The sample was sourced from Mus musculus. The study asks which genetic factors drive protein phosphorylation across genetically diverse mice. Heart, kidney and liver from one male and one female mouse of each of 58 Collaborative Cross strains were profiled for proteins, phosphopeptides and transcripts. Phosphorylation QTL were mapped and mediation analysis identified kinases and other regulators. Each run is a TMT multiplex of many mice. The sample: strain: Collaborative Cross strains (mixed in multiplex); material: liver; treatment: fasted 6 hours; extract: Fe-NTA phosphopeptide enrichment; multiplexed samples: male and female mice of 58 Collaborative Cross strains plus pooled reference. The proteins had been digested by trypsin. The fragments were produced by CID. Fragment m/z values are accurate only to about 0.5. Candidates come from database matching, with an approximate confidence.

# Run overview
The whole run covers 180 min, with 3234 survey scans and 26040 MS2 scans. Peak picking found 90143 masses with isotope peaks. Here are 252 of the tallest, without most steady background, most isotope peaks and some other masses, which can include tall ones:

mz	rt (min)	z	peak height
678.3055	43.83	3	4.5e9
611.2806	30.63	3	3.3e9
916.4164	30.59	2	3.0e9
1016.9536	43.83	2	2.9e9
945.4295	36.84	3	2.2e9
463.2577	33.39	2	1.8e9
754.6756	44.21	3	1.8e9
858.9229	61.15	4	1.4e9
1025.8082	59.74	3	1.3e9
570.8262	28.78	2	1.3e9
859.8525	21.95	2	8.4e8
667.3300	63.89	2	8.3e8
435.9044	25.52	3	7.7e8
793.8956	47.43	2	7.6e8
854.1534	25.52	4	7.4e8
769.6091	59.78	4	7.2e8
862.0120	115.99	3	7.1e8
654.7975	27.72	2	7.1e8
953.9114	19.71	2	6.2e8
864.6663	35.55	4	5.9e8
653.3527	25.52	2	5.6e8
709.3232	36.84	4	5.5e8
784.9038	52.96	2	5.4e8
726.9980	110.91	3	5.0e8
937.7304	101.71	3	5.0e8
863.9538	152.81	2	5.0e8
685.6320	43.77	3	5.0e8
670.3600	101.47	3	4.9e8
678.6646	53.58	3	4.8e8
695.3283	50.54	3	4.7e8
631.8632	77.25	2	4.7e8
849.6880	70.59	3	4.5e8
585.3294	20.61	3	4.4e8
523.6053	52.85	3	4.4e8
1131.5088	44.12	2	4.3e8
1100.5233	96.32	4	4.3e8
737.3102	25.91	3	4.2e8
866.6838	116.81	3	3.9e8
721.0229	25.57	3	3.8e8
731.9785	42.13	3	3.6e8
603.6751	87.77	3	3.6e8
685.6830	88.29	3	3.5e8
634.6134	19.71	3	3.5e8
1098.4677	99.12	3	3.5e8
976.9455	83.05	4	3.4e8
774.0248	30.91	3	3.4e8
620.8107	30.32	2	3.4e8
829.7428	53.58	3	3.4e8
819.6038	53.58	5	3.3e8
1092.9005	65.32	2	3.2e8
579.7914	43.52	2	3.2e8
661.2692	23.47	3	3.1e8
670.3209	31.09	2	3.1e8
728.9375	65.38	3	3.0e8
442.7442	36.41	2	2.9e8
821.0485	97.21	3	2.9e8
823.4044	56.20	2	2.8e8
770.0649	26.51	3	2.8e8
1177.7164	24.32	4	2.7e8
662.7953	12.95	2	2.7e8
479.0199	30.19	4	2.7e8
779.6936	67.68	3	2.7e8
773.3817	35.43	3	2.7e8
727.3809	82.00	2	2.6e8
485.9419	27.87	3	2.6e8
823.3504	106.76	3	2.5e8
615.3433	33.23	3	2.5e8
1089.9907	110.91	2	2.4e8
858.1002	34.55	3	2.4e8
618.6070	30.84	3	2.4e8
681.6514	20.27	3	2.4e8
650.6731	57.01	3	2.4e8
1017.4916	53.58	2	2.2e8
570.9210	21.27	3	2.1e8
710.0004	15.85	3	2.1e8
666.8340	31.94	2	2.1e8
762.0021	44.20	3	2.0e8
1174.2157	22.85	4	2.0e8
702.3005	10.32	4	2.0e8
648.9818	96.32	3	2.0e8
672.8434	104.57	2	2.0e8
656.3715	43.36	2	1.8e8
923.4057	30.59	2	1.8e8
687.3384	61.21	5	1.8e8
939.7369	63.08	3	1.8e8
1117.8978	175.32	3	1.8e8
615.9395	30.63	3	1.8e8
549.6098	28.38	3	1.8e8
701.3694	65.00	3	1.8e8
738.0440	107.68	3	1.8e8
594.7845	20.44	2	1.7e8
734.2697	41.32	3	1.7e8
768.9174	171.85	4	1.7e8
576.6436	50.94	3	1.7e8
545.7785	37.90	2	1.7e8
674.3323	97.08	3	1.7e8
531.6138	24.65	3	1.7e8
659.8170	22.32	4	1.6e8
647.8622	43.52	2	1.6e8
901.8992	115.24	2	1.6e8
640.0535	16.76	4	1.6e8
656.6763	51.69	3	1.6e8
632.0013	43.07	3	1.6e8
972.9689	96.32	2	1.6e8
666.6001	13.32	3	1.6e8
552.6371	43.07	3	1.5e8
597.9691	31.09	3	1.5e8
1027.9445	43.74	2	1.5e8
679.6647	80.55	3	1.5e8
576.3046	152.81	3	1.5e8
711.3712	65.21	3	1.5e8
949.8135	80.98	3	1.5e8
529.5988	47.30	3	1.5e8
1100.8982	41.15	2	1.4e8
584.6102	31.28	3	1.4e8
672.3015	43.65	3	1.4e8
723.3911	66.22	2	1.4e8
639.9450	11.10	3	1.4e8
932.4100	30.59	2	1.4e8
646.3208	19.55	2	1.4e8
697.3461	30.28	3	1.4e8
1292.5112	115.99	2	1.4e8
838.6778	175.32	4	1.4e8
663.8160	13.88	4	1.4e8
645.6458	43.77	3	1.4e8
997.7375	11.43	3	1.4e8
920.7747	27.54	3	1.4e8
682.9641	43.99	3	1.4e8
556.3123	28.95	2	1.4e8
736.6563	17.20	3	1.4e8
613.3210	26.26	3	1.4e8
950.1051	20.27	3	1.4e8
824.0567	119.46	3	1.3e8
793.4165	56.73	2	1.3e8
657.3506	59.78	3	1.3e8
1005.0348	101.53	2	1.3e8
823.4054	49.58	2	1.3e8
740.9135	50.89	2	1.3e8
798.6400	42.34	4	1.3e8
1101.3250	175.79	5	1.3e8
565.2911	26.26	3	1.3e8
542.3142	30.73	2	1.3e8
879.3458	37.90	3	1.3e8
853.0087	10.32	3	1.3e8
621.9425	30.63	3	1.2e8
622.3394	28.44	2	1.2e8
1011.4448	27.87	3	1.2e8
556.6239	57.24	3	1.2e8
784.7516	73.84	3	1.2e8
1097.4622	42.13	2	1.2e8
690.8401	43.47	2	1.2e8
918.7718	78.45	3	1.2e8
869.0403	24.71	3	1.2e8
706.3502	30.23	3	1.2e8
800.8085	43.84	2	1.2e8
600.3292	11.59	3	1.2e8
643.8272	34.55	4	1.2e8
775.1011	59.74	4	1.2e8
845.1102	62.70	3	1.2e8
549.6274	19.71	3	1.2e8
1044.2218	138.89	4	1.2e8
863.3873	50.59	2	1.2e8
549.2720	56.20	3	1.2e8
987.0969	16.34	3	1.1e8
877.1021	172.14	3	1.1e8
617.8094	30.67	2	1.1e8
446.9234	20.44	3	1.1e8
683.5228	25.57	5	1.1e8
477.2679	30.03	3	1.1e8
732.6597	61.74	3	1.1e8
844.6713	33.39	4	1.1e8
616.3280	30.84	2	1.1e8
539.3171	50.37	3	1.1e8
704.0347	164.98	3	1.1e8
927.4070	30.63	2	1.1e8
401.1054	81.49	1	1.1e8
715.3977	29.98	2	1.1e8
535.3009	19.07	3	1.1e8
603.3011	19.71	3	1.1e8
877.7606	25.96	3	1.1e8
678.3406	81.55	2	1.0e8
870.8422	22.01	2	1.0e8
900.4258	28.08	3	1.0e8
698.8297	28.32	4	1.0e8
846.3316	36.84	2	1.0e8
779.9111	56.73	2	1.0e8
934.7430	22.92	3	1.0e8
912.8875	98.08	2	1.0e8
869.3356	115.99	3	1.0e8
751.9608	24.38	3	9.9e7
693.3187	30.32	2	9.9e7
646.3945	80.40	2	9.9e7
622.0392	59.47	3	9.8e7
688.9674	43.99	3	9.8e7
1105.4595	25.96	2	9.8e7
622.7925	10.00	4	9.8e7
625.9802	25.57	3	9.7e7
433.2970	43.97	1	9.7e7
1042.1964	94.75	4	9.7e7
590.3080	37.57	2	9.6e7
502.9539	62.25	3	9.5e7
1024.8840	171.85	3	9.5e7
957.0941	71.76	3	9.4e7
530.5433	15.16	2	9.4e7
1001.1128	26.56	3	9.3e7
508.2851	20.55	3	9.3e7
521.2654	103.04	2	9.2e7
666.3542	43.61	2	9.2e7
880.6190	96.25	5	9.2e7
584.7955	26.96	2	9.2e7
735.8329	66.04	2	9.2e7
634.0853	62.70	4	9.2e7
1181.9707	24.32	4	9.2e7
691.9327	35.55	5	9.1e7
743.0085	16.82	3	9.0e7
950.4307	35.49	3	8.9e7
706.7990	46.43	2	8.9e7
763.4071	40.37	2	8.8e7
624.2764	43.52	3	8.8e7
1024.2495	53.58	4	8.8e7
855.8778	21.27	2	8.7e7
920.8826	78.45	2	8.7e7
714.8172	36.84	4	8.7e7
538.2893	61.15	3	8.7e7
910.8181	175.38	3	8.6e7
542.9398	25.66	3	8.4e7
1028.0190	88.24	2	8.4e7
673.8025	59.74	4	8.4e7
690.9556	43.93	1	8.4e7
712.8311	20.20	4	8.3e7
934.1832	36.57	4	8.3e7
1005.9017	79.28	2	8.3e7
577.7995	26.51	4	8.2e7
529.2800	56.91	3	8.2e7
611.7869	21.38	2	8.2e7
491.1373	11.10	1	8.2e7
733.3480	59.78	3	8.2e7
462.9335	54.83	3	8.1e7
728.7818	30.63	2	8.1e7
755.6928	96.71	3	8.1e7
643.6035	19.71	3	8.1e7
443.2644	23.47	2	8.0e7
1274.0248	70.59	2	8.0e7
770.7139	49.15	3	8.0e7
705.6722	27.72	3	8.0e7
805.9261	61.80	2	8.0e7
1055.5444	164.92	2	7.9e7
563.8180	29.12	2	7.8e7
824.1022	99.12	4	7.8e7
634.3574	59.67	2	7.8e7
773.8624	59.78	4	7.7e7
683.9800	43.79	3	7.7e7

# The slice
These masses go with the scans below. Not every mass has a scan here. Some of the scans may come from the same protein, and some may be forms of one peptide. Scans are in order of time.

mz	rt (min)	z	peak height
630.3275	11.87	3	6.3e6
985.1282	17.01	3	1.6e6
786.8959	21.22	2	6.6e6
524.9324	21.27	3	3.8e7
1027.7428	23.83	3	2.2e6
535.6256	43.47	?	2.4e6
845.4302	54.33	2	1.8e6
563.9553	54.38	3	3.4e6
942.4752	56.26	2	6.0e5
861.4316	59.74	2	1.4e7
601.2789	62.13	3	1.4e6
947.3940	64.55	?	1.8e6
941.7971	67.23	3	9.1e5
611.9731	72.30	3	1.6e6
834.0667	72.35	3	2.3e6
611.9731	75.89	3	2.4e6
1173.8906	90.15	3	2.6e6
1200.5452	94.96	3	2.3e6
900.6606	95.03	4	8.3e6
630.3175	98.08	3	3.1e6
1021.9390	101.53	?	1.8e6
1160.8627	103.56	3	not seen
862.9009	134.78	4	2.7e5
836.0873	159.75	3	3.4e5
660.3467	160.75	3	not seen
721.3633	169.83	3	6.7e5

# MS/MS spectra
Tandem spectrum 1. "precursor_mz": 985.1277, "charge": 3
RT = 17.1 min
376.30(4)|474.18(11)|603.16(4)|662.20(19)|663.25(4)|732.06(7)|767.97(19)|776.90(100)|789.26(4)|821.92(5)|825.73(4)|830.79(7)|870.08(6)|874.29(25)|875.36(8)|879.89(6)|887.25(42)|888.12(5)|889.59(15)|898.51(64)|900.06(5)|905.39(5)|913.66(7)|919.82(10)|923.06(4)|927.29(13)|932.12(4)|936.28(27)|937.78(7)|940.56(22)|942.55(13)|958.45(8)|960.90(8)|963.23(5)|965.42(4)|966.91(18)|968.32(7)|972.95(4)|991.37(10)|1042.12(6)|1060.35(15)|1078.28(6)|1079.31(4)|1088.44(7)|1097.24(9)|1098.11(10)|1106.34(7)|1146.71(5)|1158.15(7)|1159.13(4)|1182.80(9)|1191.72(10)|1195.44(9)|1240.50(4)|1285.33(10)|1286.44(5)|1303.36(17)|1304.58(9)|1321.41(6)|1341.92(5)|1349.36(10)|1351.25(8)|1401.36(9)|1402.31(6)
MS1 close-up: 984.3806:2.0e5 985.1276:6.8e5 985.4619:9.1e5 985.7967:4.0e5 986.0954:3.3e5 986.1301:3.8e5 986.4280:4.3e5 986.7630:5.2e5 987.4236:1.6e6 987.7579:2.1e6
Identified fragments:
474.18  b(2)
603.16  b(3)
662.20  y(4)
663.25  y(4) 13C
732.06  b(4)
767.97  y(10)-H2O²⁺
776.90  y(10)²⁺
789.26  b(5)
830.79  b(12)-H3PO4²⁺
874.29  y(6)
875.36  y(6) 13C
898.51  y(13)²⁺
919.82  b(13)-NH3²⁺ or b(13)-H2O²⁺
923.06  b(14)-H3PO4²⁺
991.37  b(15)-H3PO4²⁺
1060.35  b(8)-H3PO4
1097.24  b(17)-H3PO4²⁺
1158.15  b(8)
1159.13  b(8) 13C
1191.72  y(19)-H3PO4²⁺
1195.44  y(9)
1303.36  b(11)-H3PO4
1401.36  b(11)
1402.31  b(11) 13C
Best candidate: (+229.16)-EDEEGS(+79.97)SDGADK(+229.16)PSHPDASQK(+229.16), probability 70% or (+229.16)-EDEEGSS(+79.97)DGADK(+229.16)PSHPDASQK(+229.16), probability 30%
From: Protein transport protein Sec16B (Sec16b, Q91XT4)

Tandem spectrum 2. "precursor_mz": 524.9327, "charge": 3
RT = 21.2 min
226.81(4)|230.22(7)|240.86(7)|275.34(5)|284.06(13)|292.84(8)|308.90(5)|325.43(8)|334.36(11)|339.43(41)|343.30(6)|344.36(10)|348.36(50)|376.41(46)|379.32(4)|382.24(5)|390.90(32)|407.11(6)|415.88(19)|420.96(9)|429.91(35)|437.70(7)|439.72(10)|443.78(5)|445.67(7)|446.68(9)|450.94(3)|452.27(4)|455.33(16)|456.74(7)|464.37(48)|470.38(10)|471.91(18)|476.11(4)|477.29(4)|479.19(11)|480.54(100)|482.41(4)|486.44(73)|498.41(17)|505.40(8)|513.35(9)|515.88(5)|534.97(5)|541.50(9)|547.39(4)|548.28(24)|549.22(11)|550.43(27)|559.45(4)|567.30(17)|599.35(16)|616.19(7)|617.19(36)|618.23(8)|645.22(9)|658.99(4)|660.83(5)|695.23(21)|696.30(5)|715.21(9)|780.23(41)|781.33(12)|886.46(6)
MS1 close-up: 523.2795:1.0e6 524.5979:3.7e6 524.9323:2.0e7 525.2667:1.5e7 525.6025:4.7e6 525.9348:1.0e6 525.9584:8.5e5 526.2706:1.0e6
Identified fragments:
284.06  b(3)²⁺
339.43  b(4)-H2O²⁺
343.30  b(1)
348.36  b(4)²⁺
376.41  y(1)
390.90  y(5)-H3PO4²⁺
420.96  b(5)-H2O²⁺
429.91  b(5)²⁺
439.72  y(5)²⁺
452.27  a(2)
464.37  b(6)-H3PO4²⁺
498.41  y(7)-H3PO4²⁺
513.35  b(6)²⁺
547.39  y(7)²⁺
548.28  y(3)
549.22  y(3) 13C
550.43  b(8)-H3PO4²⁺
567.30  b(3)
599.35  b(8)²⁺
695.23  b(4)
696.30  b(4) 13C
715.21  y(4)
Best candidate: (+229.16)-LHSQYS(+79.97)GDK(+229.16), probability 99%
From: Protein transport protein Sec16B (Sec16b, Q91XT4)

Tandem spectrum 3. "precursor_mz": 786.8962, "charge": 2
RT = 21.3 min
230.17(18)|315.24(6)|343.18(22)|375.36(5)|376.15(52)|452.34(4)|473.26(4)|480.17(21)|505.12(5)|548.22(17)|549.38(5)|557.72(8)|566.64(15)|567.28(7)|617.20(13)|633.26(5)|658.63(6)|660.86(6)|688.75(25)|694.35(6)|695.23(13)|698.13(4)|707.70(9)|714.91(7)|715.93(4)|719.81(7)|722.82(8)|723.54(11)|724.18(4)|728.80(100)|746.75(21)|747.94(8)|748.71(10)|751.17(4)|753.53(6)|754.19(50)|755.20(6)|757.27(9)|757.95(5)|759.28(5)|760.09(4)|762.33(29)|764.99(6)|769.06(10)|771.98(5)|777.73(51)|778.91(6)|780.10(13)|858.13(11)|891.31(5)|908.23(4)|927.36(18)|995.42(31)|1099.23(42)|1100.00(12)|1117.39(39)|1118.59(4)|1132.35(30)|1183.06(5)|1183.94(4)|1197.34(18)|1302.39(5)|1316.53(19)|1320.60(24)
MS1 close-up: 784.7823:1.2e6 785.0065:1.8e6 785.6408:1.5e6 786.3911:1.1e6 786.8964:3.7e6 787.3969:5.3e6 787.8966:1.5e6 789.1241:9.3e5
Same neutral mass as scan 2, at another charge and at about the same time. Recurring here: scan 2's b(1), b(3), b(4), y(1) and y(3).
Identified fragments:
315.24  a(1)
343.18  b(1)
376.15  y(1)
452.34  a(2)
473.26  y(2)-H2O
480.17  b(2)
548.22  y(3)
549.38  y(3) 13C
566.64  y(8)-H3PO4²⁺
567.28  b(3)
617.20  y(4)-H3PO4
695.23  b(4)
698.13  y(4)-NH3
777.73  precursor-H2O²⁺
908.23  y(6)-H3PO4
927.36  b(6)-H3PO4
995.42  y(7)-H3PO4
1132.35  y(8)-H3PO4
1197.34  b(8)
Best candidate: (+229.16)-LHSQYS(+79.97)GDK(+229.16), probability 99%
From: Protein transport protein Sec16B (Sec16b, Q91XT4)

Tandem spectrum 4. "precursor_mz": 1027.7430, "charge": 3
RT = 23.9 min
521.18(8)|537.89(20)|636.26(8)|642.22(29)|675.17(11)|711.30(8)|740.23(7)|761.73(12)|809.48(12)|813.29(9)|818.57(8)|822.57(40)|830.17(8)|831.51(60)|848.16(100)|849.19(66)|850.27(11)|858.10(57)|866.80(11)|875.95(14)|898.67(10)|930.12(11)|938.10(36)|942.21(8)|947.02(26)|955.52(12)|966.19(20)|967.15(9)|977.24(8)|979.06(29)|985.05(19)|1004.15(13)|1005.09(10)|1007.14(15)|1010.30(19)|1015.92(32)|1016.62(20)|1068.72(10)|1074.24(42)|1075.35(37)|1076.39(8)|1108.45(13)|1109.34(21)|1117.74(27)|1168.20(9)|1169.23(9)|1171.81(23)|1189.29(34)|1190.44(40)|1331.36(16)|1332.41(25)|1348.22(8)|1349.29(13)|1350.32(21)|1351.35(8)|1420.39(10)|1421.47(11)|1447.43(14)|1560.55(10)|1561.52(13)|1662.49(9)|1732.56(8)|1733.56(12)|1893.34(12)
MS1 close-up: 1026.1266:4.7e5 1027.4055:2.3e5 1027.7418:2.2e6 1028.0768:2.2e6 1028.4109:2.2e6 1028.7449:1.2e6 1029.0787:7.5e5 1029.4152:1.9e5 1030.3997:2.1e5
Identified fragments:
521.18  y(5)
642.22  b(4)-H3PO4
675.17  y(12)²⁺
740.23  b(4)
761.73  y(14)²⁺
818.57  y(15)²⁺
830.17  y(8)-H2O
831.51  b(12)²⁺
848.16  y(8)
849.19  y(8) 13C
866.80  b(13)²⁺ or y(16)-H2O²⁺
875.95  y(16)²⁺
947.02  b(14)²⁺
955.52  b(15)-H3PO4²⁺
966.19  b(6)
967.15  b(6) 13C
977.24  y(9)
1004.15  b(15)²⁺
1068.72  b(17)-H3PO4²⁺
1074.24  y(10)
1108.45  b(17)-H2O²⁺
1117.74  b(17)²⁺
1168.20  b(8)
1171.81  y(21)²⁺
1189.29  y(11)
1331.36  b(9) or b(21)²⁺
1349.29  y(12)
1420.39  y(13)
1560.55  b(11)
1732.56  b(13)
Best candidate: (+229.16)-QNST(+79.97)PESDYDNTAC(+57.02)DPEPDDTGSTR, probability 45% or (+229.16)-QNS(+79.97)TPESDYDNTAC(+57.02)DPEPDDTGSTR, probability 40% or (+229.16)-QNSTPESDY(+79.97)DNTAC(+57.02)DPEPDDTGSTR, probability 10%
From: ARF GTPase-activating protein GIT2 (Git2, Q9JLQ2)

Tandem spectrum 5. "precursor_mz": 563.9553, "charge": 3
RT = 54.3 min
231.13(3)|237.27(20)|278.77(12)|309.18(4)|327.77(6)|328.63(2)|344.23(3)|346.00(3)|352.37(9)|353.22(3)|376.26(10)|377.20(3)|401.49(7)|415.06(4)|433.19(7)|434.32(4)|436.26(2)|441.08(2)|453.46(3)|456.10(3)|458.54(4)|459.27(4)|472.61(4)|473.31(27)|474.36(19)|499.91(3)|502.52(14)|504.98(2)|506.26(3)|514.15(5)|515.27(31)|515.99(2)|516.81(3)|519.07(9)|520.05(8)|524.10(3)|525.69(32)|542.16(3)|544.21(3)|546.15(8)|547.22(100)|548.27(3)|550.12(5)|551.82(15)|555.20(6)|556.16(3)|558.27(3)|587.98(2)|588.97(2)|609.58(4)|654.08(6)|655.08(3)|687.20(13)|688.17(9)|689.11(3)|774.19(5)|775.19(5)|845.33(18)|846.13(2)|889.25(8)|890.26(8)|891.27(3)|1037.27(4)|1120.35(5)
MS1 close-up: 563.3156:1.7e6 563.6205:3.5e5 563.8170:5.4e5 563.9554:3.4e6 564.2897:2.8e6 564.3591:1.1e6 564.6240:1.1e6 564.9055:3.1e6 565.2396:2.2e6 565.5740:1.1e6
Identified fragments:
237.27  y(2)²⁺
278.77  y(3)-H3PO4²⁺
352.37  y(4)-H3PO4²⁺
376.26  y(1)
377.20  y(1) 13C
458.54  y(5)²⁺
473.31  y(2)
502.52  y(6)²⁺ or y(7)-H3PO4²⁺
519.07  b(7)²⁺
551.82  y(7)²⁺
654.08  y(3)
655.08  y(3) 13C
687.20  b(4)
774.19  b(5)
889.25  b(6)
Best candidate: (+229.16)-QETVSDFT(+79.97)PK(+229.16), probability 98%
From: Pre-mRNA-processing factor 40 homolog A (Prpf40a, Q9R1C7)

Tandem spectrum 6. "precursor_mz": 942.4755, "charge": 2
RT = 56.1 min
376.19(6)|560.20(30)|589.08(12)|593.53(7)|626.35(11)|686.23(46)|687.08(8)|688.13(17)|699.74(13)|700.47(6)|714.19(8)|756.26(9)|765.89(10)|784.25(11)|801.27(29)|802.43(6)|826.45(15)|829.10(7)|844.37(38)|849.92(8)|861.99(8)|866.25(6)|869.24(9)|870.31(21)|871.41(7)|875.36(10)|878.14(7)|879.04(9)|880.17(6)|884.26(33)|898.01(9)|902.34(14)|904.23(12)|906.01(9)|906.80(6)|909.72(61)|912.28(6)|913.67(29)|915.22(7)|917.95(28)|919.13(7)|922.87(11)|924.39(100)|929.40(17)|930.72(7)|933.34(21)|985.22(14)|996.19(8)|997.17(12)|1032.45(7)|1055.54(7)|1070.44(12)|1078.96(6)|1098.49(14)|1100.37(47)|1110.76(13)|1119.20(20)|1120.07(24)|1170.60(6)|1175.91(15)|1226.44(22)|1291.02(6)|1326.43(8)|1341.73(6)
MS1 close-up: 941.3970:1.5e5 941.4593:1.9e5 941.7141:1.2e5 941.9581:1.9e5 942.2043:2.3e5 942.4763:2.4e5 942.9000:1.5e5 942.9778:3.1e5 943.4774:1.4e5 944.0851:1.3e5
Identified fragments:
376.19  y(1)
560.20  y(3)
589.08  b(3)
686.23  y(5)-H3PO4
687.08  y(5)-H3PO4 13C
688.13  b(4)
784.25  y(5)
801.27  b(5) or y(6)-H3PO4
870.31  b(6)-H2O
871.41  b(6)-H2O 13C
933.34  precursor-H2O²⁺
996.19  y(7)
1098.49  y(9)-H3PO4
1100.37  b(8)
1226.44  b(10)-H3PO4
1326.43  y(11)-H3PO4
Best candidate: (+229.16)-TEEVLSPDGS(+79.97)PSK(+229.16), probability 98%
From: Gamma-adducin (Add3, Q9QYB5)

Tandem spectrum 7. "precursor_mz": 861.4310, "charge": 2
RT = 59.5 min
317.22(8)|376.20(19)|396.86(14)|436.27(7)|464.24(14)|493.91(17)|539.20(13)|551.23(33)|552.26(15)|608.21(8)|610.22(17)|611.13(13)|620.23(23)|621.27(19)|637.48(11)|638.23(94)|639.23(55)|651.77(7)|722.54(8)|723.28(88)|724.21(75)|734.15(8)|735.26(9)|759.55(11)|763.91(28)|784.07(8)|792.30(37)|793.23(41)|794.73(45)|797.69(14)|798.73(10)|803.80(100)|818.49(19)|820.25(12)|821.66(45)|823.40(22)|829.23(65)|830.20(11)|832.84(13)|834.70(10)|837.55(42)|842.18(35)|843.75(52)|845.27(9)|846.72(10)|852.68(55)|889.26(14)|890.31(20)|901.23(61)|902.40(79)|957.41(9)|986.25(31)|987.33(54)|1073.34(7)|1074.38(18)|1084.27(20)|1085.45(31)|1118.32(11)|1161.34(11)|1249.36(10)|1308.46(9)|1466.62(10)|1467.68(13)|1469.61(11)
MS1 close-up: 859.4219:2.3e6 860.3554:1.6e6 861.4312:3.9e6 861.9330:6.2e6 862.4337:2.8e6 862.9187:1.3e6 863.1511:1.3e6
Identified fragments:
317.22  b(1)
376.20  y(1)
396.86  y(5)-H3PO4²⁺
436.27  a(2)
464.24  b(2)
493.91  y(7)-H3PO4²⁺ or y(6)²⁺
539.20  y(2)
551.23  b(3)
552.26  b(3) 13C
608.21  y(3)-H2O
610.22  a(4)
620.23  b(4)-H2O
638.23  b(4)
723.28  y(4)
735.26  b(5)
792.30  y(5)-H3PO4
852.68  precursor-H2O²⁺
889.26  y(6)-H3PO4
890.31  y(5)
987.33  y(6)
1073.34  y(8)-H3PO4
1084.27  y(7)
1085.45  b(9)-H3PO4
Best candidate: (+229.16)-SFSSPPS(+79.97)PSYK(+229.16), probability 65% or (+229.16)-SFSSPPSPS(+79.97)YK(+229.16), probability 30%
From: Uncharacterized protein C6orf132 homolog (Q91Z58)

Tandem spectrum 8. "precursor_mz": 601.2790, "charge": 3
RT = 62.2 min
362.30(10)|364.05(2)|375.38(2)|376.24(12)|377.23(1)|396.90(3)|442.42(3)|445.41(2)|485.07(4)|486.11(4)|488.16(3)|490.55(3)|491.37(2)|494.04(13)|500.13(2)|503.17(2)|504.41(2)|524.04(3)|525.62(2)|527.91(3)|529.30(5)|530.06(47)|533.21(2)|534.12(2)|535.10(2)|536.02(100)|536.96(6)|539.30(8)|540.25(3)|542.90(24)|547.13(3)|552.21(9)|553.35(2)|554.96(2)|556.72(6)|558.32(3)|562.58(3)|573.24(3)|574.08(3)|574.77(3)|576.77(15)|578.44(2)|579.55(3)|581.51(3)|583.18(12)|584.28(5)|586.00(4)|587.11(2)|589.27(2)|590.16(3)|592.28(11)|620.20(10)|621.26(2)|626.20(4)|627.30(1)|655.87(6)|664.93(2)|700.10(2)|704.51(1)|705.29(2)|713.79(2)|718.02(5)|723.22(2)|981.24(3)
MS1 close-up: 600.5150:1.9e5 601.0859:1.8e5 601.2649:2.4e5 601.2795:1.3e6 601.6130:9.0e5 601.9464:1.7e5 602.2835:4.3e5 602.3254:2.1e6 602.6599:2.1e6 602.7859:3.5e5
Identified fragments:
362.30  y(4)²⁺
376.24  y(1)
377.23  y(1) 13C
494.04  y(6)²⁺ or y(7)-H3PO4²⁺
539.30  y(2)
542.90  y(7)²⁺
583.18  b(9)-H3PO4²⁺
620.20  b(4)-H3PO4
621.26  b(4)-H3PO4 13C
626.20  y(3)
627.30  y(3) 13C
723.22  y(4)
Best candidate: (+229.16)-S(+79.97)FSSPPS(+79.97)PSYK(+229.16), probability 40% or (+229.16)-SFSS(+79.97)PPS(+79.97)PSYK(+229.16), probability 30% or (+229.16)-SFS(+79.97)SPPS(+79.97)PSYK(+229.16), probability 25%
From: Uncharacterized protein C6orf132 homolog (Q91Z58)

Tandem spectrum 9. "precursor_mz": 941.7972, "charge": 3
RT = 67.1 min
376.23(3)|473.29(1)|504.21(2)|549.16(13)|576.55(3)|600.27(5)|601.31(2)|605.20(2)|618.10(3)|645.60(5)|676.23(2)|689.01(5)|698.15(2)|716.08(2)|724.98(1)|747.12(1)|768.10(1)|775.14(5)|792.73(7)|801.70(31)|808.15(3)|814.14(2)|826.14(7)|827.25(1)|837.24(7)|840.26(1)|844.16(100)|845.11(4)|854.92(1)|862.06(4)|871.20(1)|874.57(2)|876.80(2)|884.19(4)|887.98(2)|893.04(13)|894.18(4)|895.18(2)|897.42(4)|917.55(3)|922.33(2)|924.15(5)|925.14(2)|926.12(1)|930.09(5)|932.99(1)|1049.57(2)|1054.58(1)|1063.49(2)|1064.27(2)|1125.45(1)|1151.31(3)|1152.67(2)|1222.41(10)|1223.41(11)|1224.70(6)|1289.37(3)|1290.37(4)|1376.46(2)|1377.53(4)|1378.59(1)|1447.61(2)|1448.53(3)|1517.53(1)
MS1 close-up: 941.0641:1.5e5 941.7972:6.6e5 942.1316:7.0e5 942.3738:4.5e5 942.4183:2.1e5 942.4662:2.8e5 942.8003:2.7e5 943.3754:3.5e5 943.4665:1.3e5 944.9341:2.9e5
Identified fragments:
376.23  y(1)
600.27  b(4)-H3PO4
601.31  b(4)-H3PO4 13C
605.20  y(3)
698.15  b(4)
801.70  y(13)²⁺
1222.41  b(9)
1224.70  b(21)²⁺
1289.37  y(9)
Best candidate: (+229.16)-TSS(+79.97)IPVQEAPGASPEEEEATQK(+229.16), probability 50% or (+229.16)-TS(+79.97)SIPVQEAPGASPEEEEATQK(+229.16), probability 40% or (+229.16)-T(+79.97)SSIPVQEAPGASPEEEEATQK(+229.16), probability 5%
From: Uncharacterized protein C6orf132 homolog (Q91Z58)

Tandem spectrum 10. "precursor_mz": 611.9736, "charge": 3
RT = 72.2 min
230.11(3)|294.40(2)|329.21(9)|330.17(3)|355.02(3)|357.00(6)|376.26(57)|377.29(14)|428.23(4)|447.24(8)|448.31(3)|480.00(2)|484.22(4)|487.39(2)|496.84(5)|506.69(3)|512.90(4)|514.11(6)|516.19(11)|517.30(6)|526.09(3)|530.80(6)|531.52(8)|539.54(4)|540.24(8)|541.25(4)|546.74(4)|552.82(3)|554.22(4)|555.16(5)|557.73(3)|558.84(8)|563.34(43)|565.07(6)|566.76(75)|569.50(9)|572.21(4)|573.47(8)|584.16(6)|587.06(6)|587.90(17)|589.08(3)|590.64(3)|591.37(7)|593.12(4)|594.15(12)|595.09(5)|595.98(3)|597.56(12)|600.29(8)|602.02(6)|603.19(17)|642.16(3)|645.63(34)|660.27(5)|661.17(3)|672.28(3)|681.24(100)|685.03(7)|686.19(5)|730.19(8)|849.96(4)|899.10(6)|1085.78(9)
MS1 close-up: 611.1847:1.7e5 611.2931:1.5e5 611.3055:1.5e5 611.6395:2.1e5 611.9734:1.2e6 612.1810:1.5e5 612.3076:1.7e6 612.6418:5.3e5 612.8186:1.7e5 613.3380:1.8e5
Identified fragments:
329.21  b(1)
376.26  y(1)
377.29  y(1) 13C
447.24  y(2)
448.31  y(2) 13C
516.19  y(3)-H3PO4
587.90  y(9)²⁺
645.63  b(11)-H3PO4²⁺
660.27  b(4)
681.24  b(12)-H3PO4²⁺
Best candidate: (+229.16)-VPSFSEDSAAS(+79.97)AK(+229.16), probability 50% or (+229.16)-VPSFSEDS(+79.97)AASAK(+229.16), probability 25% or (+229.16)-VPSFS(+79.97)EDSAASAK(+229.16), probability 20%
From: Protein transport protein Sec16B (Sec16b, Q91XT4)

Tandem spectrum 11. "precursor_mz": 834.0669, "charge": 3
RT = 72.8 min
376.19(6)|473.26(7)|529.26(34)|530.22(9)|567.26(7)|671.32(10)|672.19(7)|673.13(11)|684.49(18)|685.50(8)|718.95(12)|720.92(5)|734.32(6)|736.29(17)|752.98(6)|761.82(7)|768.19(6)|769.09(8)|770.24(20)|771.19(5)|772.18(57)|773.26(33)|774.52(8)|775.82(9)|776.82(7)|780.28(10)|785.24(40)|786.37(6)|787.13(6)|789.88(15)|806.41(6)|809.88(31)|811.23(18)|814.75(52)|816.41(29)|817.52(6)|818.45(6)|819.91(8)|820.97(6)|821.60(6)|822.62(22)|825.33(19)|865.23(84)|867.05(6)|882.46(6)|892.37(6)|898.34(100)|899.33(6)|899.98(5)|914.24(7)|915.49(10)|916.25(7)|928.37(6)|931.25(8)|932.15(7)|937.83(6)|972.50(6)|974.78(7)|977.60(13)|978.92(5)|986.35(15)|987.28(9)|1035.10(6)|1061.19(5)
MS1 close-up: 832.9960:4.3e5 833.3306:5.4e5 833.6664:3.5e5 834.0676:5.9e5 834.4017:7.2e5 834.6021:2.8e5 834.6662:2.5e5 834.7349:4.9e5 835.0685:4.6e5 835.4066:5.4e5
Identified fragments:
529.26  y(5)
530.22  y(5) 13C
671.32  b(5)
673.13  y(7)
684.49  y(13)²⁺
718.95  y(14)-H3PO4²⁺
736.29  b(13)-H3PO4²⁺
772.18  b(6)
773.26  b(6) 13C
785.24  b(13)²⁺
816.41  y(15)²⁺
865.23  y(16)²⁺ or b(15)-H3PO4²⁺
915.49  y(17)²⁺
931.25  y(9)
977.60  b(17)-H2O²⁺
986.35  b(17)²⁺ or b(18)-H3PO4²⁺
Best candidate: (+229.16)-APSGETPPS(+79.97)PPLEEEGSPGLSR, probability 85% or something unlisted, probability 15%
From: Zinc finger protein 219 (Znf219, Q6IQX8)

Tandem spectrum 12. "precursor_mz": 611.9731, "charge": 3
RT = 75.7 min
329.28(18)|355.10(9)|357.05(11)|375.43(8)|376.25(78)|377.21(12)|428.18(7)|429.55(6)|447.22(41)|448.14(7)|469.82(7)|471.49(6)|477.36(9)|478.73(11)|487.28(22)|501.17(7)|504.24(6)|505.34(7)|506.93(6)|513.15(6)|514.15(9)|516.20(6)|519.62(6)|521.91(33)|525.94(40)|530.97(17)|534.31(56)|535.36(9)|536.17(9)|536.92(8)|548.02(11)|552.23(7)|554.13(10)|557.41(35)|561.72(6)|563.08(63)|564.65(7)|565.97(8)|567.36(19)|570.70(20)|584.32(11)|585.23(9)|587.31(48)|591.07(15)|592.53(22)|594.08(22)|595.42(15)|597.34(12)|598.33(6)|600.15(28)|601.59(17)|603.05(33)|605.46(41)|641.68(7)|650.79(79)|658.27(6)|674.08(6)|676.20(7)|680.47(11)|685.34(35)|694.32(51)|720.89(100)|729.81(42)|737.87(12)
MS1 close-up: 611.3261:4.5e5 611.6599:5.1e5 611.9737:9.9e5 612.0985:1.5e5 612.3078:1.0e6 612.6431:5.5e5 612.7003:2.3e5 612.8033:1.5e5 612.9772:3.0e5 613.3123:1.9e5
Identified fragments:
329.28  b(1)
376.25  y(1)
377.21  y(1) 13C
447.22  y(2)
448.14  y(2) 13C
478.73  b(6)²⁺
487.28  b(7)-H3PO4²⁺
504.24  y(8)²⁺
530.97  b(8)-H3PO4²⁺
534.31  y(3)
535.36  y(3) 13C
548.02  y(9)²⁺
605.46  y(4)
650.79  b(10)²⁺
694.32  b(11)²⁺
729.81  b(12)²⁺
Best candidate: (+229.16)-VPS(+79.97)FSEDSAASAK(+229.16), probability 65% or (+229.16)-VPSFS(+79.97)EDSAASAK(+229.16), probability 35%
From: Protein transport protein Sec16B (Sec16b, Q91XT4)

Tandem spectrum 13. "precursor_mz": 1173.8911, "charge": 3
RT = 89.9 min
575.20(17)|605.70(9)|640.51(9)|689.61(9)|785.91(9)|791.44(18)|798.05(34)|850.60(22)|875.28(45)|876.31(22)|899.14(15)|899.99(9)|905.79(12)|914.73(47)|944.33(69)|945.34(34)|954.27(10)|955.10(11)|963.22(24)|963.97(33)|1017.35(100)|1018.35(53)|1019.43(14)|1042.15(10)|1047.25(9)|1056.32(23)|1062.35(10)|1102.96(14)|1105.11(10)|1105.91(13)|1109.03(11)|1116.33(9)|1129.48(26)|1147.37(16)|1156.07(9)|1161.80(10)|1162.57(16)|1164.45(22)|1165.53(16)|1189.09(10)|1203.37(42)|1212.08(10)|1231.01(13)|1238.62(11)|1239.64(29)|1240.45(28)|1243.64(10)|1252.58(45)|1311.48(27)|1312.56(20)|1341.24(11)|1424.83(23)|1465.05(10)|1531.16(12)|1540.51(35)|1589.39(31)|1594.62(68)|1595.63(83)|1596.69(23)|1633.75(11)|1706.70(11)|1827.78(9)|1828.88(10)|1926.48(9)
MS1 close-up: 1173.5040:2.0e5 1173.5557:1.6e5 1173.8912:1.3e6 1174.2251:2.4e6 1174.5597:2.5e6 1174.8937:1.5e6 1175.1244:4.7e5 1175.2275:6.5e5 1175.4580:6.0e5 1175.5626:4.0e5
Identified fragments:
575.20  y(3)
605.70  b(8)²⁺
785.91  b(13)-H3PO4²⁺
798.05  y(12)²⁺
850.60  b(14)-H3PO4²⁺
875.28  b(5)
876.31  b(5) 13C
899.14  b(14)²⁺
914.73  b(15)-H3PO4²⁺
944.33  b(6)-H3PO4
945.34  b(6)-H3PO4 13C
954.27  b(15)-H2O²⁺
963.22  b(15)²⁺ or b(16)-H3PO4²⁺
1017.35  y(7)
1018.35  y(7) 13C
1042.15  b(6)
1056.32  b(18)-H3PO4²⁺
1062.35  y(17)²⁺
1102.96  y(18)-H2O²⁺
1105.11  b(18)²⁺
1129.48  b(19)-H3PO4²⁺
1164.45  y(8)
1165.53  y(8) 13C
1203.37  b(20)-H3PO4²⁺
1239.64  y(21)²⁺
1311.48  y(9)
1312.56  y(9) 13C
1531.16  y(25)-H2O²⁺
1540.51  b(12)
1594.62  y(12)
1595.63  y(12) 13C
1827.78  b(15)-H3PO4
1828.88  b(15)-H3PO4 13C
Best candidate: (+229.16)-NPYRDS(+79.97)PASVSGQEQPGEFFPESEAQK(+229.16), probability 75% or (+229.16)-NPYRDSPASVS(+79.97)GQEQPGEFFPESEAQK(+229.16), probability 10% or (+229.16)-NPYRDSPAS(+79.97)VSGQEQPGEFFPESEAQK(+229.16), probability 10%
From: Protein transport protein Sec16B (Sec16b, Q91XT4)

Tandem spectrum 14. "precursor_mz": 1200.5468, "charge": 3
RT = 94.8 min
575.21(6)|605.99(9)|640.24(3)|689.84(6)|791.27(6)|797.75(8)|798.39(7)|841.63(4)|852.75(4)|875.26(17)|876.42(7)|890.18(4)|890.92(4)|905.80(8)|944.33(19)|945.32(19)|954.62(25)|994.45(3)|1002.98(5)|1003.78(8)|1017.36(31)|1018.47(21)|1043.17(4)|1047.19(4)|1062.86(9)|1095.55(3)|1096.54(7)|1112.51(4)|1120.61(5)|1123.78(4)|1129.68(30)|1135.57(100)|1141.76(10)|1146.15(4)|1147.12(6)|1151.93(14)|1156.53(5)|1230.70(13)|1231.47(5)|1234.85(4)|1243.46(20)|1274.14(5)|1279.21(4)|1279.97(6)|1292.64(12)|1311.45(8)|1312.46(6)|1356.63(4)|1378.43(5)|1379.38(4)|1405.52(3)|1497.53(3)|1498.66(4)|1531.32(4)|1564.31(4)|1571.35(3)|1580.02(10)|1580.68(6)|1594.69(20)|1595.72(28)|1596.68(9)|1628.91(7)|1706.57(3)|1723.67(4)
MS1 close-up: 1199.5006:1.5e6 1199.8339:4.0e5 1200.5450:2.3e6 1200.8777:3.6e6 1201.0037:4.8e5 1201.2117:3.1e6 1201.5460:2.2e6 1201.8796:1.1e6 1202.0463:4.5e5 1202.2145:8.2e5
Identified fragments:
575.21  y(3)
605.99  b(8)²⁺
640.24  b(9)-H3PO4²⁺
689.84  b(10)-H3PO4²⁺
791.27  y(5)
797.75  y(12)²⁺
875.26  b(5)
876.42  b(5) 13C
890.18  b(14)-H3PO4²⁺
944.33  b(6)-H3PO4
954.62  b(15)-H3PO4²⁺
1002.98  b(16)-H3PO4²⁺
1003.78  b(15)²⁺
1017.36  y(7)
1018.47  y(7) 13C
1062.86  y(17)²⁺
1230.70  y(21)-H3PO4²⁺ or y(20)²⁺
1243.46  b(20)-H3PO4²⁺
1311.45  y(9)
1312.46  y(9) 13C
1378.43  b(10)-H3PO4
1379.38  b(10)-H3PO4 13C
1497.53  y(11)
1498.66  y(24)²⁺
1531.32  y(25)-H3PO4²⁺
1580.02  y(25)²⁺
1594.69  y(12)
Best candidate: (+229.16)-NPYRDS(+79.97)PAS(+79.97)VSGQEQPGEFFPESEAQK(+229.16), probability 70% or (+229.16)-NPY(+79.97)RDS(+79.97)PASVSGQEQPGEFFPESEAQK(+229.16), probability 10% or (+229.16)-NPYRDS(+79.97)PASVS(+79.97)GQEQPGEFFPESEAQK(+229.16), probability 10%
From: Protein transport protein Sec16B (Sec16b, Q91XT4)

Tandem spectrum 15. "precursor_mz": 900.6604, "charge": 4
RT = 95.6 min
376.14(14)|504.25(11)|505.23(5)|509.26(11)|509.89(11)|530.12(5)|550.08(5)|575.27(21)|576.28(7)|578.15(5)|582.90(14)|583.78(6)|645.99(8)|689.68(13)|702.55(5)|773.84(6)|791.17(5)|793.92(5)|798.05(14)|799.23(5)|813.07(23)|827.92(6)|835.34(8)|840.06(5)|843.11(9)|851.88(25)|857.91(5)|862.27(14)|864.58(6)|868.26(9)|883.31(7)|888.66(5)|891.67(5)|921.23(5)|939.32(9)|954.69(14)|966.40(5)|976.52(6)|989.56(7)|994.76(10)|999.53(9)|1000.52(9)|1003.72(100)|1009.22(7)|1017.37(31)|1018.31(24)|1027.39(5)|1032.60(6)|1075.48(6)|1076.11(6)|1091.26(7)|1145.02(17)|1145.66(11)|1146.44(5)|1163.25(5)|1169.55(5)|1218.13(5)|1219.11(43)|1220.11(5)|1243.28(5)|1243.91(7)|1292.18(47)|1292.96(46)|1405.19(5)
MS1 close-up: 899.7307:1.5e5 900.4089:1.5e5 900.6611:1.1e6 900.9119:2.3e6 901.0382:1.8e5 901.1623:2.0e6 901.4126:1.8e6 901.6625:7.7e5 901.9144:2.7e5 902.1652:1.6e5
Identified fragments:
376.14  y(1)
504.25  y(2)
509.26  y(7)²⁺
575.27  y(3)
582.90  y(8)²⁺
689.68  b(10)-H3PO4²⁺ or b(9)²⁺
798.05  y(12)²⁺
862.27  y(13)²⁺
939.32  b(14)²⁺
954.69  b(15)-H3PO4²⁺
994.76  b(15)-NH3²⁺ or b(15)-H2O²⁺
999.53  y(7)-H2O or y(24)³⁺
1000.52  y(7)-NH3
1003.72  b(15)²⁺
1017.37  y(7)
1018.31  y(7) 13C
1145.02  b(18)²⁺
1169.55  b(19)-H3PO4²⁺
1243.28  b(20)-H3PO4²⁺
1292.18  b(20)²⁺
1405.19  b(22)²⁺
Best candidate: (+229.16)-NPYRDS(+79.97)PAS(+79.97)VSGQEQPGEFFPESEAQK(+229.16), probability 35% or (+229.16)-NPYRDS(+79.97)PASVS(+79.97)GQEQPGEFFPESEAQK(+229.16), probability 20% or (+229.16)-NPYRDSPAS(+79.97)VS(+79.97)GQEQPGEFFPESEAQK(+229.16), probability 15% or (+229.16)-NPY(+79.97)RDS(+79.97)PASVSGQEQPGEFFPESEAQK(+229.16), probability 10% or something unlisted, probability 20%
From: Protein transport protein Sec16B (Sec16b, Q91XT4)

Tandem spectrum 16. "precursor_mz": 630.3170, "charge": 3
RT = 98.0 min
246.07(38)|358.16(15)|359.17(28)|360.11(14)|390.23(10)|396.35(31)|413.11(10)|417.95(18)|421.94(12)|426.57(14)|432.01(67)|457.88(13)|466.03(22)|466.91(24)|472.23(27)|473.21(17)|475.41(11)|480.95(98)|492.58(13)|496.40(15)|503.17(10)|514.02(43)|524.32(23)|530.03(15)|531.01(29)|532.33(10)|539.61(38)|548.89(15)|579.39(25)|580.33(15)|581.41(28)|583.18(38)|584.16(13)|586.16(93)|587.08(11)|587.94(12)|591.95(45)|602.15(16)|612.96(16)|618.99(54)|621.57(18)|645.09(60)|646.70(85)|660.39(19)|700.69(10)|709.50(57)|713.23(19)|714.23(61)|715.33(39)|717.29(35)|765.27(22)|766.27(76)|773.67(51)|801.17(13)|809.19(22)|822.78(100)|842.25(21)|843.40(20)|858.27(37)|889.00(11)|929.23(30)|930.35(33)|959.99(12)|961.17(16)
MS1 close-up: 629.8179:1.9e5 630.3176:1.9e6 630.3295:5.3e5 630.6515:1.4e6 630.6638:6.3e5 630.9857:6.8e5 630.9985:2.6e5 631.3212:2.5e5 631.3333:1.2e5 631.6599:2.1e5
Identified fragments:
246.07  y(2)
359.17  y(3)
421.94  y(7)²⁺
472.23  y(4)
475.41  b(8)-H3PO4²⁺
480.95  b(7)²⁺
524.32  b(8)²⁺
586.16  y(11)²⁺
618.99  a(3)
645.09  b(10)²⁺
660.39  b(11)-H3PO4²⁺
709.50  b(11)²⁺
714.23  y(6)
766.27  b(12)²⁺
822.78  b(13)²⁺
842.25  y(7)
858.27  b(14)²⁺
929.23  y(8)
Best candidate: (+229.16)-SYS(+79.97)AGNASQLELLAR, probability 50% or (+229.16)-S(+79.97)YSAGNASQLELLAR, probability 45%
From: KN motif and ankyrin repeat domains 1 (Kank1, E9Q238)

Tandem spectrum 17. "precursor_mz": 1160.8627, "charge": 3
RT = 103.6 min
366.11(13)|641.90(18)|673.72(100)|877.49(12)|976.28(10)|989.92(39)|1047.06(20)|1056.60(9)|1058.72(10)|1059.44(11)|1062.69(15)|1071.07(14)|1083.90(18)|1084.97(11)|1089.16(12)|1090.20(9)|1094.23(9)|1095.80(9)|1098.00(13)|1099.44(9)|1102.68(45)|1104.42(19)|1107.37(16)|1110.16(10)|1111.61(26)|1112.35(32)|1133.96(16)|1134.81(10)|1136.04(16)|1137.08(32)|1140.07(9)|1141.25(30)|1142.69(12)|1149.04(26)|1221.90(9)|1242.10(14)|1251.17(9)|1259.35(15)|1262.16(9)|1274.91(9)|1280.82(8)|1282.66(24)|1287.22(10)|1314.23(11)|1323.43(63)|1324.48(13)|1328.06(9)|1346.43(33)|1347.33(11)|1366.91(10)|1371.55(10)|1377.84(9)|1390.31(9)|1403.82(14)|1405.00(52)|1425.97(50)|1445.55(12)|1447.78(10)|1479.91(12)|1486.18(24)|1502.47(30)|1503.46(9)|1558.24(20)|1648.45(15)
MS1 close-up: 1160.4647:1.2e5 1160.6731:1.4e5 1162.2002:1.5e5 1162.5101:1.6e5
Identified fragments:
673.72  y(10)²⁺
877.49  y(6)
989.92  y(16)²⁺
1047.06  y(17)²⁺
1089.16  b(7)
1090.20  b(7) 13C
1102.68  y(18)-H2O²⁺
1107.37  b(18)-H2O²⁺
1111.61  y(18)²⁺
1259.35  b(9)
1346.43  y(10)
1347.33  y(10) 13C
1405.00  b(23)²⁺
1447.78  y(11)
1486.18  y(25)-H2O²⁺
1502.47  b(11)
1503.46  b(11) 13C
Best candidate: (+229.16)-M(+15.99)DSS(+79.97)NTQGIENPGFETTPPFQGM(+15.99)PEAK(+229.16), probability 35% or (+229.16)-M(+15.99)DS(+79.97)SNTQGIENPGFETTPPFQGM(+15.99)PEAK(+229.16), probability 35% or (+229.16)-M(+15.99)DSSNT(+79.97)QGIENPGFETTPPFQGM(+15.99)PEAK(+229.16), probability 15%
From: V-set immunoregulatory receptor (Vsir, A0A171EBK7)

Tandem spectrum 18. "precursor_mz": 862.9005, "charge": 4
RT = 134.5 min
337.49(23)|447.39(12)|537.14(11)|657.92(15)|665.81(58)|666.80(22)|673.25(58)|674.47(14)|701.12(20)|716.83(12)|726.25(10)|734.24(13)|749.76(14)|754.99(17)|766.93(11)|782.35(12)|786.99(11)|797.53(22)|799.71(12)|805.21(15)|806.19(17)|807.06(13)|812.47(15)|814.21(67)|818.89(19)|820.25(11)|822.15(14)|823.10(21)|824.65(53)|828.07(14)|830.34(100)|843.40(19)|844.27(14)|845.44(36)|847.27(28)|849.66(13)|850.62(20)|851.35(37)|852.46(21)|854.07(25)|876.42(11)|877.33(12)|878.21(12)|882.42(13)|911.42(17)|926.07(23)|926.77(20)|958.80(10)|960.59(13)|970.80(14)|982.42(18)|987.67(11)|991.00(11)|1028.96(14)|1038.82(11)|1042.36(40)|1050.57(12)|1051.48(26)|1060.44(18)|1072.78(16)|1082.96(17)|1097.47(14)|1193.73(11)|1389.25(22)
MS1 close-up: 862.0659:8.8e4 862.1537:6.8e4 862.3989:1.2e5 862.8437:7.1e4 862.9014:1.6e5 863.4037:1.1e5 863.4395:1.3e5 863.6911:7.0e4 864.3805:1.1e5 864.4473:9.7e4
Identified fragments:
337.49  y(4)²⁺
447.39  y(2)
665.81  y(10)²⁺
673.25  y(4)
766.93  y(12)²⁺
843.40  y(6)-H2O
845.44  b(14)-H3PO4²⁺
847.27  b(6)-H3PO4
958.80  b(15)²⁺
960.59  b(16)-H3PO4²⁺
982.42  y(16)²⁺
1060.44  b(17)²⁺
Best candidate: (+229.16)-MDS(+79.97)SNTQGIENPGFETTPPFQGMPEAK(+229.16), probability 45% or (+229.16)-MDSS(+79.97)NTQGIENPGFETTPPFQGMPEAK(+229.16), probability 35% or (+229.16)-MDSSNT(+79.97)QGIENPGFETTPPFQGMPEAK(+229.16), probability 5%
From: V-set immunoregulatory receptor (Vsir, A0A171EBK7)

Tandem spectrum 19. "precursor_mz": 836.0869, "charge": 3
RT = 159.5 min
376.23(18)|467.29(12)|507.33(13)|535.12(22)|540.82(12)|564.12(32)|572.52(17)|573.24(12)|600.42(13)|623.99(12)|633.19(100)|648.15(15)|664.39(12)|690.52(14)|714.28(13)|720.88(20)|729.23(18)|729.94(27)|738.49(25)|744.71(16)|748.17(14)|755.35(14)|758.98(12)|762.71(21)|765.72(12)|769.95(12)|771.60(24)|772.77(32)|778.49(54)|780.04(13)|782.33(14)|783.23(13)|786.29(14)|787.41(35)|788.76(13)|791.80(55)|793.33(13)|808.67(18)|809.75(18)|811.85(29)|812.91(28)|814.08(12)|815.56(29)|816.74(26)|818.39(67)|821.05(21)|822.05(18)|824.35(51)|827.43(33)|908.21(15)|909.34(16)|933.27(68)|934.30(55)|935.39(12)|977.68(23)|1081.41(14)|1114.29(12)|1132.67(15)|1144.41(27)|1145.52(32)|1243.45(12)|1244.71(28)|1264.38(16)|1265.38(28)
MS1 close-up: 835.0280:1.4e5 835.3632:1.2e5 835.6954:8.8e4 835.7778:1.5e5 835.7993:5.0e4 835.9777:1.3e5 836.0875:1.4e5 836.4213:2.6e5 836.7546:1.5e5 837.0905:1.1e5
Identified fragments:
467.29  y(8)²⁺
535.12  y(4)
540.82  y(9)²⁺
600.42  b(4)
633.19  y(11)²⁺
648.15  y(5)
738.49  b(13)-H3PO4²⁺
772.77  y(13)²⁺
778.49  b(13)-H2O²⁺
787.41  b(13)²⁺
933.27  y(8)
977.68  b(17)-H2O²⁺
1114.29  b(19)-H2O²⁺
Best candidate: (+229.16)-SALVTSSSS(+79.97)LPSFPSTLSWSR, probability 25% or (+229.16)-SALVTSSS(+79.97)SLPSFPSTLSWSR, probability 20% or (+229.16)-SALVTSS(+79.97)SSLPSFPSTLSWSR, probability 15% or (+229.16)-SALVTS(+79.97)SSSLPSFPSTLSWSR, probability 15% or something unlisted, probability 25%
From: ARF GTPase-activating protein GIT2 (Git2, Q9JLQ2), if the peptide is right

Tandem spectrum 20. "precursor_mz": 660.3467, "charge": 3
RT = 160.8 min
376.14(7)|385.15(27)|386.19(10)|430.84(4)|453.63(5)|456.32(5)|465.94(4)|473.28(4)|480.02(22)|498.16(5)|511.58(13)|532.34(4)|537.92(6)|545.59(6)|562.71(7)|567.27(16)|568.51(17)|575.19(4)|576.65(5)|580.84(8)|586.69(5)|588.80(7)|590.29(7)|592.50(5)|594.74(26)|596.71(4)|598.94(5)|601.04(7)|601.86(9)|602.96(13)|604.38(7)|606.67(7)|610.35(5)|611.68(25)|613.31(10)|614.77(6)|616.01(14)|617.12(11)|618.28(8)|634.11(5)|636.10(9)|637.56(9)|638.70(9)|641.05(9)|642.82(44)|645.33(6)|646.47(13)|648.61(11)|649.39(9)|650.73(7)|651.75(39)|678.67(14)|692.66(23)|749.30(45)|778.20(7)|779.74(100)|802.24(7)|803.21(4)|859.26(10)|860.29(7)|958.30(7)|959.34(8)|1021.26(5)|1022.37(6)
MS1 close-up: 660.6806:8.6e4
Identified fragments:
385.15  y(3)
453.63  y(7)²⁺
456.32  b(2)
480.02  b(7)²⁺ or y(4)-H2O
498.16  y(4)
511.58  y(8)²⁺ or y(9)-H3PO4²⁺
567.27  y(5)-H3PO4
692.66  b(11)-H3PO4²⁺
749.30  b(12)-H3PO4²⁺
778.20  y(6)
802.24  b(5)
803.21  b(5) 13C
859.26  b(6)
860.29  b(6) 13C
958.30  b(7)
1021.26  y(8)
1022.37  y(9)-H3PO4
Best candidate: (+229.16)-ILC(+57.02)GEGVDQLS(+79.97)LPLR, probability 99%
From: 2-aminomuconic semialdehyde dehydrogenase (Aldh8a1, Q8BH00)

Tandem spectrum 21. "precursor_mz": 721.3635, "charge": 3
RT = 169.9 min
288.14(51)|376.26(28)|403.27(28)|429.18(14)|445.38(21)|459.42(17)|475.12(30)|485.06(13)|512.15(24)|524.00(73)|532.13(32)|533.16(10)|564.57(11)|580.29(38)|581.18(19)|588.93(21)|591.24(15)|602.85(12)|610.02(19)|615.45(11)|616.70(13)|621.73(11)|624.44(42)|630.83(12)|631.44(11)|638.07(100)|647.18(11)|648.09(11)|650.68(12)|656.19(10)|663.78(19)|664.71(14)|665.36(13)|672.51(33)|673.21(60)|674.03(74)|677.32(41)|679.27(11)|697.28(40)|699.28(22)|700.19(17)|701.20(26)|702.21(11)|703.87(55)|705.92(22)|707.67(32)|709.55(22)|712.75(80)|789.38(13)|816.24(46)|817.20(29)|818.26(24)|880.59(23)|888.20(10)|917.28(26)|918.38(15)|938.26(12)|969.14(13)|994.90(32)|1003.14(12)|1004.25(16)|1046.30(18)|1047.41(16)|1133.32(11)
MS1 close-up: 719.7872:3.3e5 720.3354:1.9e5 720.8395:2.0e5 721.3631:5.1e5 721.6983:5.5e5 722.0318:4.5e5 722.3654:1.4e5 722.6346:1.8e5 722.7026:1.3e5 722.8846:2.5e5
Identified fragments:
288.14  y(2)
403.27  y(3)
429.18  b(2)
512.15  b(3)-H3PO4
532.13  y(4)
533.16  y(4) 13C
580.29  b(8)²⁺
588.93  b(9)-H3PO4²⁺
610.02  b(3)
624.44  b(10)-H3PO4²⁺
638.07  b(9)²⁺
673.21  b(10)²⁺
701.20  y(5)-NH3
702.21  y(5)-NH3 13C
816.24  b(12)²⁺
880.59  b(13)²⁺
888.20  y(7)
917.28  b(6)
918.38  b(6) 13C
994.90  b(15)²⁺
1046.30  b(7)
1047.41  b(7) 13C
Best candidate: (+229.16)-QAT(+79.97)PPIELDAVWEDIR, probability 99%
From: Pre-mRNA-processing factor 40 homolog A (Prpf40a, Q9R1C7)

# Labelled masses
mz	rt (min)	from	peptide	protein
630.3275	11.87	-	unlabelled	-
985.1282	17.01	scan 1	(+229.16)-EDEEGS(+79.97)SDGADK(+229.16)PSHPDASQK(+229.16) (site uncertain)	Sec16b
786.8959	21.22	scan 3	(+229.16)-LHSQYS(+79.97)GDK(+229.16)	Sec16b
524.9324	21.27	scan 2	(+229.16)-LHSQYS(+79.97)GDK(+229.16)	Sec16b
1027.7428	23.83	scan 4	(+229.16)-QNST(+79.97)PESDYDNTAC(+57.02)DPEPDDTGSTR (site uncertain)	Git2
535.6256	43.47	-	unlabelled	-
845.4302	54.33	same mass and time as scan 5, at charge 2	(+229.16)-QETVSDFT(+79.97)PK(+229.16)	Prpf40a
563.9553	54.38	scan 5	(+229.16)-QETVSDFT(+79.97)PK(+229.16)	Prpf40a
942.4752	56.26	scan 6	(+229.16)-TEEVLSPDGS(+79.97)PSK(+229.16)	Add3
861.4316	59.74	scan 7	(+229.16)-SFSSPPS(+79.97)PSYK(+229.16) (site uncertain)	Uncharacterized protein C6orf132 homolog (Q91Z58)
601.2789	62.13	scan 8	(+229.16)-S(+79.97)FSSPPS(+79.97)PSYK(+229.16) (site uncertain)	Uncharacterized protein C6orf132 homolog (Q91Z58)
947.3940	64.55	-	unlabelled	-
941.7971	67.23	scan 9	(+229.16)-TSS(+79.97)IPVQEAPGASPEEEEATQK(+229.16) (site uncertain)	Uncharacterized protein C6orf132 homolog (Q91Z58)
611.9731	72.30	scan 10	(+229.16)-VPSFSEDSAAS(+79.97)AK(+229.16) (site uncertain)	Sec16b
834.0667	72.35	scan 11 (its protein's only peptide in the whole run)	(+229.16)-APSGETPPS(+79.97)PPLEEEGSPGLSR	Znf219 (rests on one peptide)
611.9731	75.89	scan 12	(+229.16)-VPS(+79.97)FSEDSAASAK(+229.16) (site uncertain)	Sec16b
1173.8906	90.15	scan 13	(+229.16)-NPYRDS(+79.97)PASVSGQEQPGEFFPESEAQK(+229.16) (site uncertain)	Sec16b
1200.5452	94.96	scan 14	(+229.16)-NPYRDS(+79.97)PAS(+79.97)VSGQEQPGEFFPESEAQK(+229.16) (site uncertain)	Sec16b
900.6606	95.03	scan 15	(+229.16)-NPYRDS(+79.97)PAS(+79.97)VSGQEQPGEFFPESEAQK(+229.16) (site uncertain)	Sec16b
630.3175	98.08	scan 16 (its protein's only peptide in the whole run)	(+229.16)-SYS(+79.97)AGNASQLELLAR (site uncertain)	Kank1 (rests on one peptide)
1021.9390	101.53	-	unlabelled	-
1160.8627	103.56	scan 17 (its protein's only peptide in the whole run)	(+229.16)-M(+15.99)DSS(+79.97)NTQGIENPGFETTPPFQGM(+15.99)PEAK(+229.16) (site uncertain)	Vsir (rests on one peptide)
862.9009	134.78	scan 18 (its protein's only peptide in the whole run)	(+229.16)-MDS(+79.97)SNTQGIENPGFETTPPFQGMPEAK(+229.16) (site uncertain)	Vsir (rests on one peptide)
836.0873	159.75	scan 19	(+229.16)-SALVTSSSS(+79.97)LPSFPSTLSWSR (only a guess)	Git2, if the peptide is right
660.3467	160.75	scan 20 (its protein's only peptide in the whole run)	(+229.16)-ILC(+57.02)GEGVDQLS(+79.97)LPLR	Aldh8a1 (rests on one peptide)
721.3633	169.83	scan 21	(+229.16)-QAT(+79.97)PPIELDAVWEDIR	Prpf40a

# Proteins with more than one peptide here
- Scans 1, 2, 3, 10, 12, 13, 14 and 15: 4 peptides of Protein transport protein Sec16B (Sec16b, Q91XT4). These scans cover residues 32-40, 177-203 and 856-889 of its 1051 residues.
- Scans 5 and 21: 2 peptides of Pre-mRNA-processing factor 40 homolog A (Prpf40a, Q9R1C7). These scans cover residues 362-371 and 752-767 of its 953 residues.
- Scans 7, 8 and 9: 2 peptides of Uncharacterized protein C6orf132 homolog (Q91Z58). These scans cover residues 307-328 and 978-988 of its 1206 residues.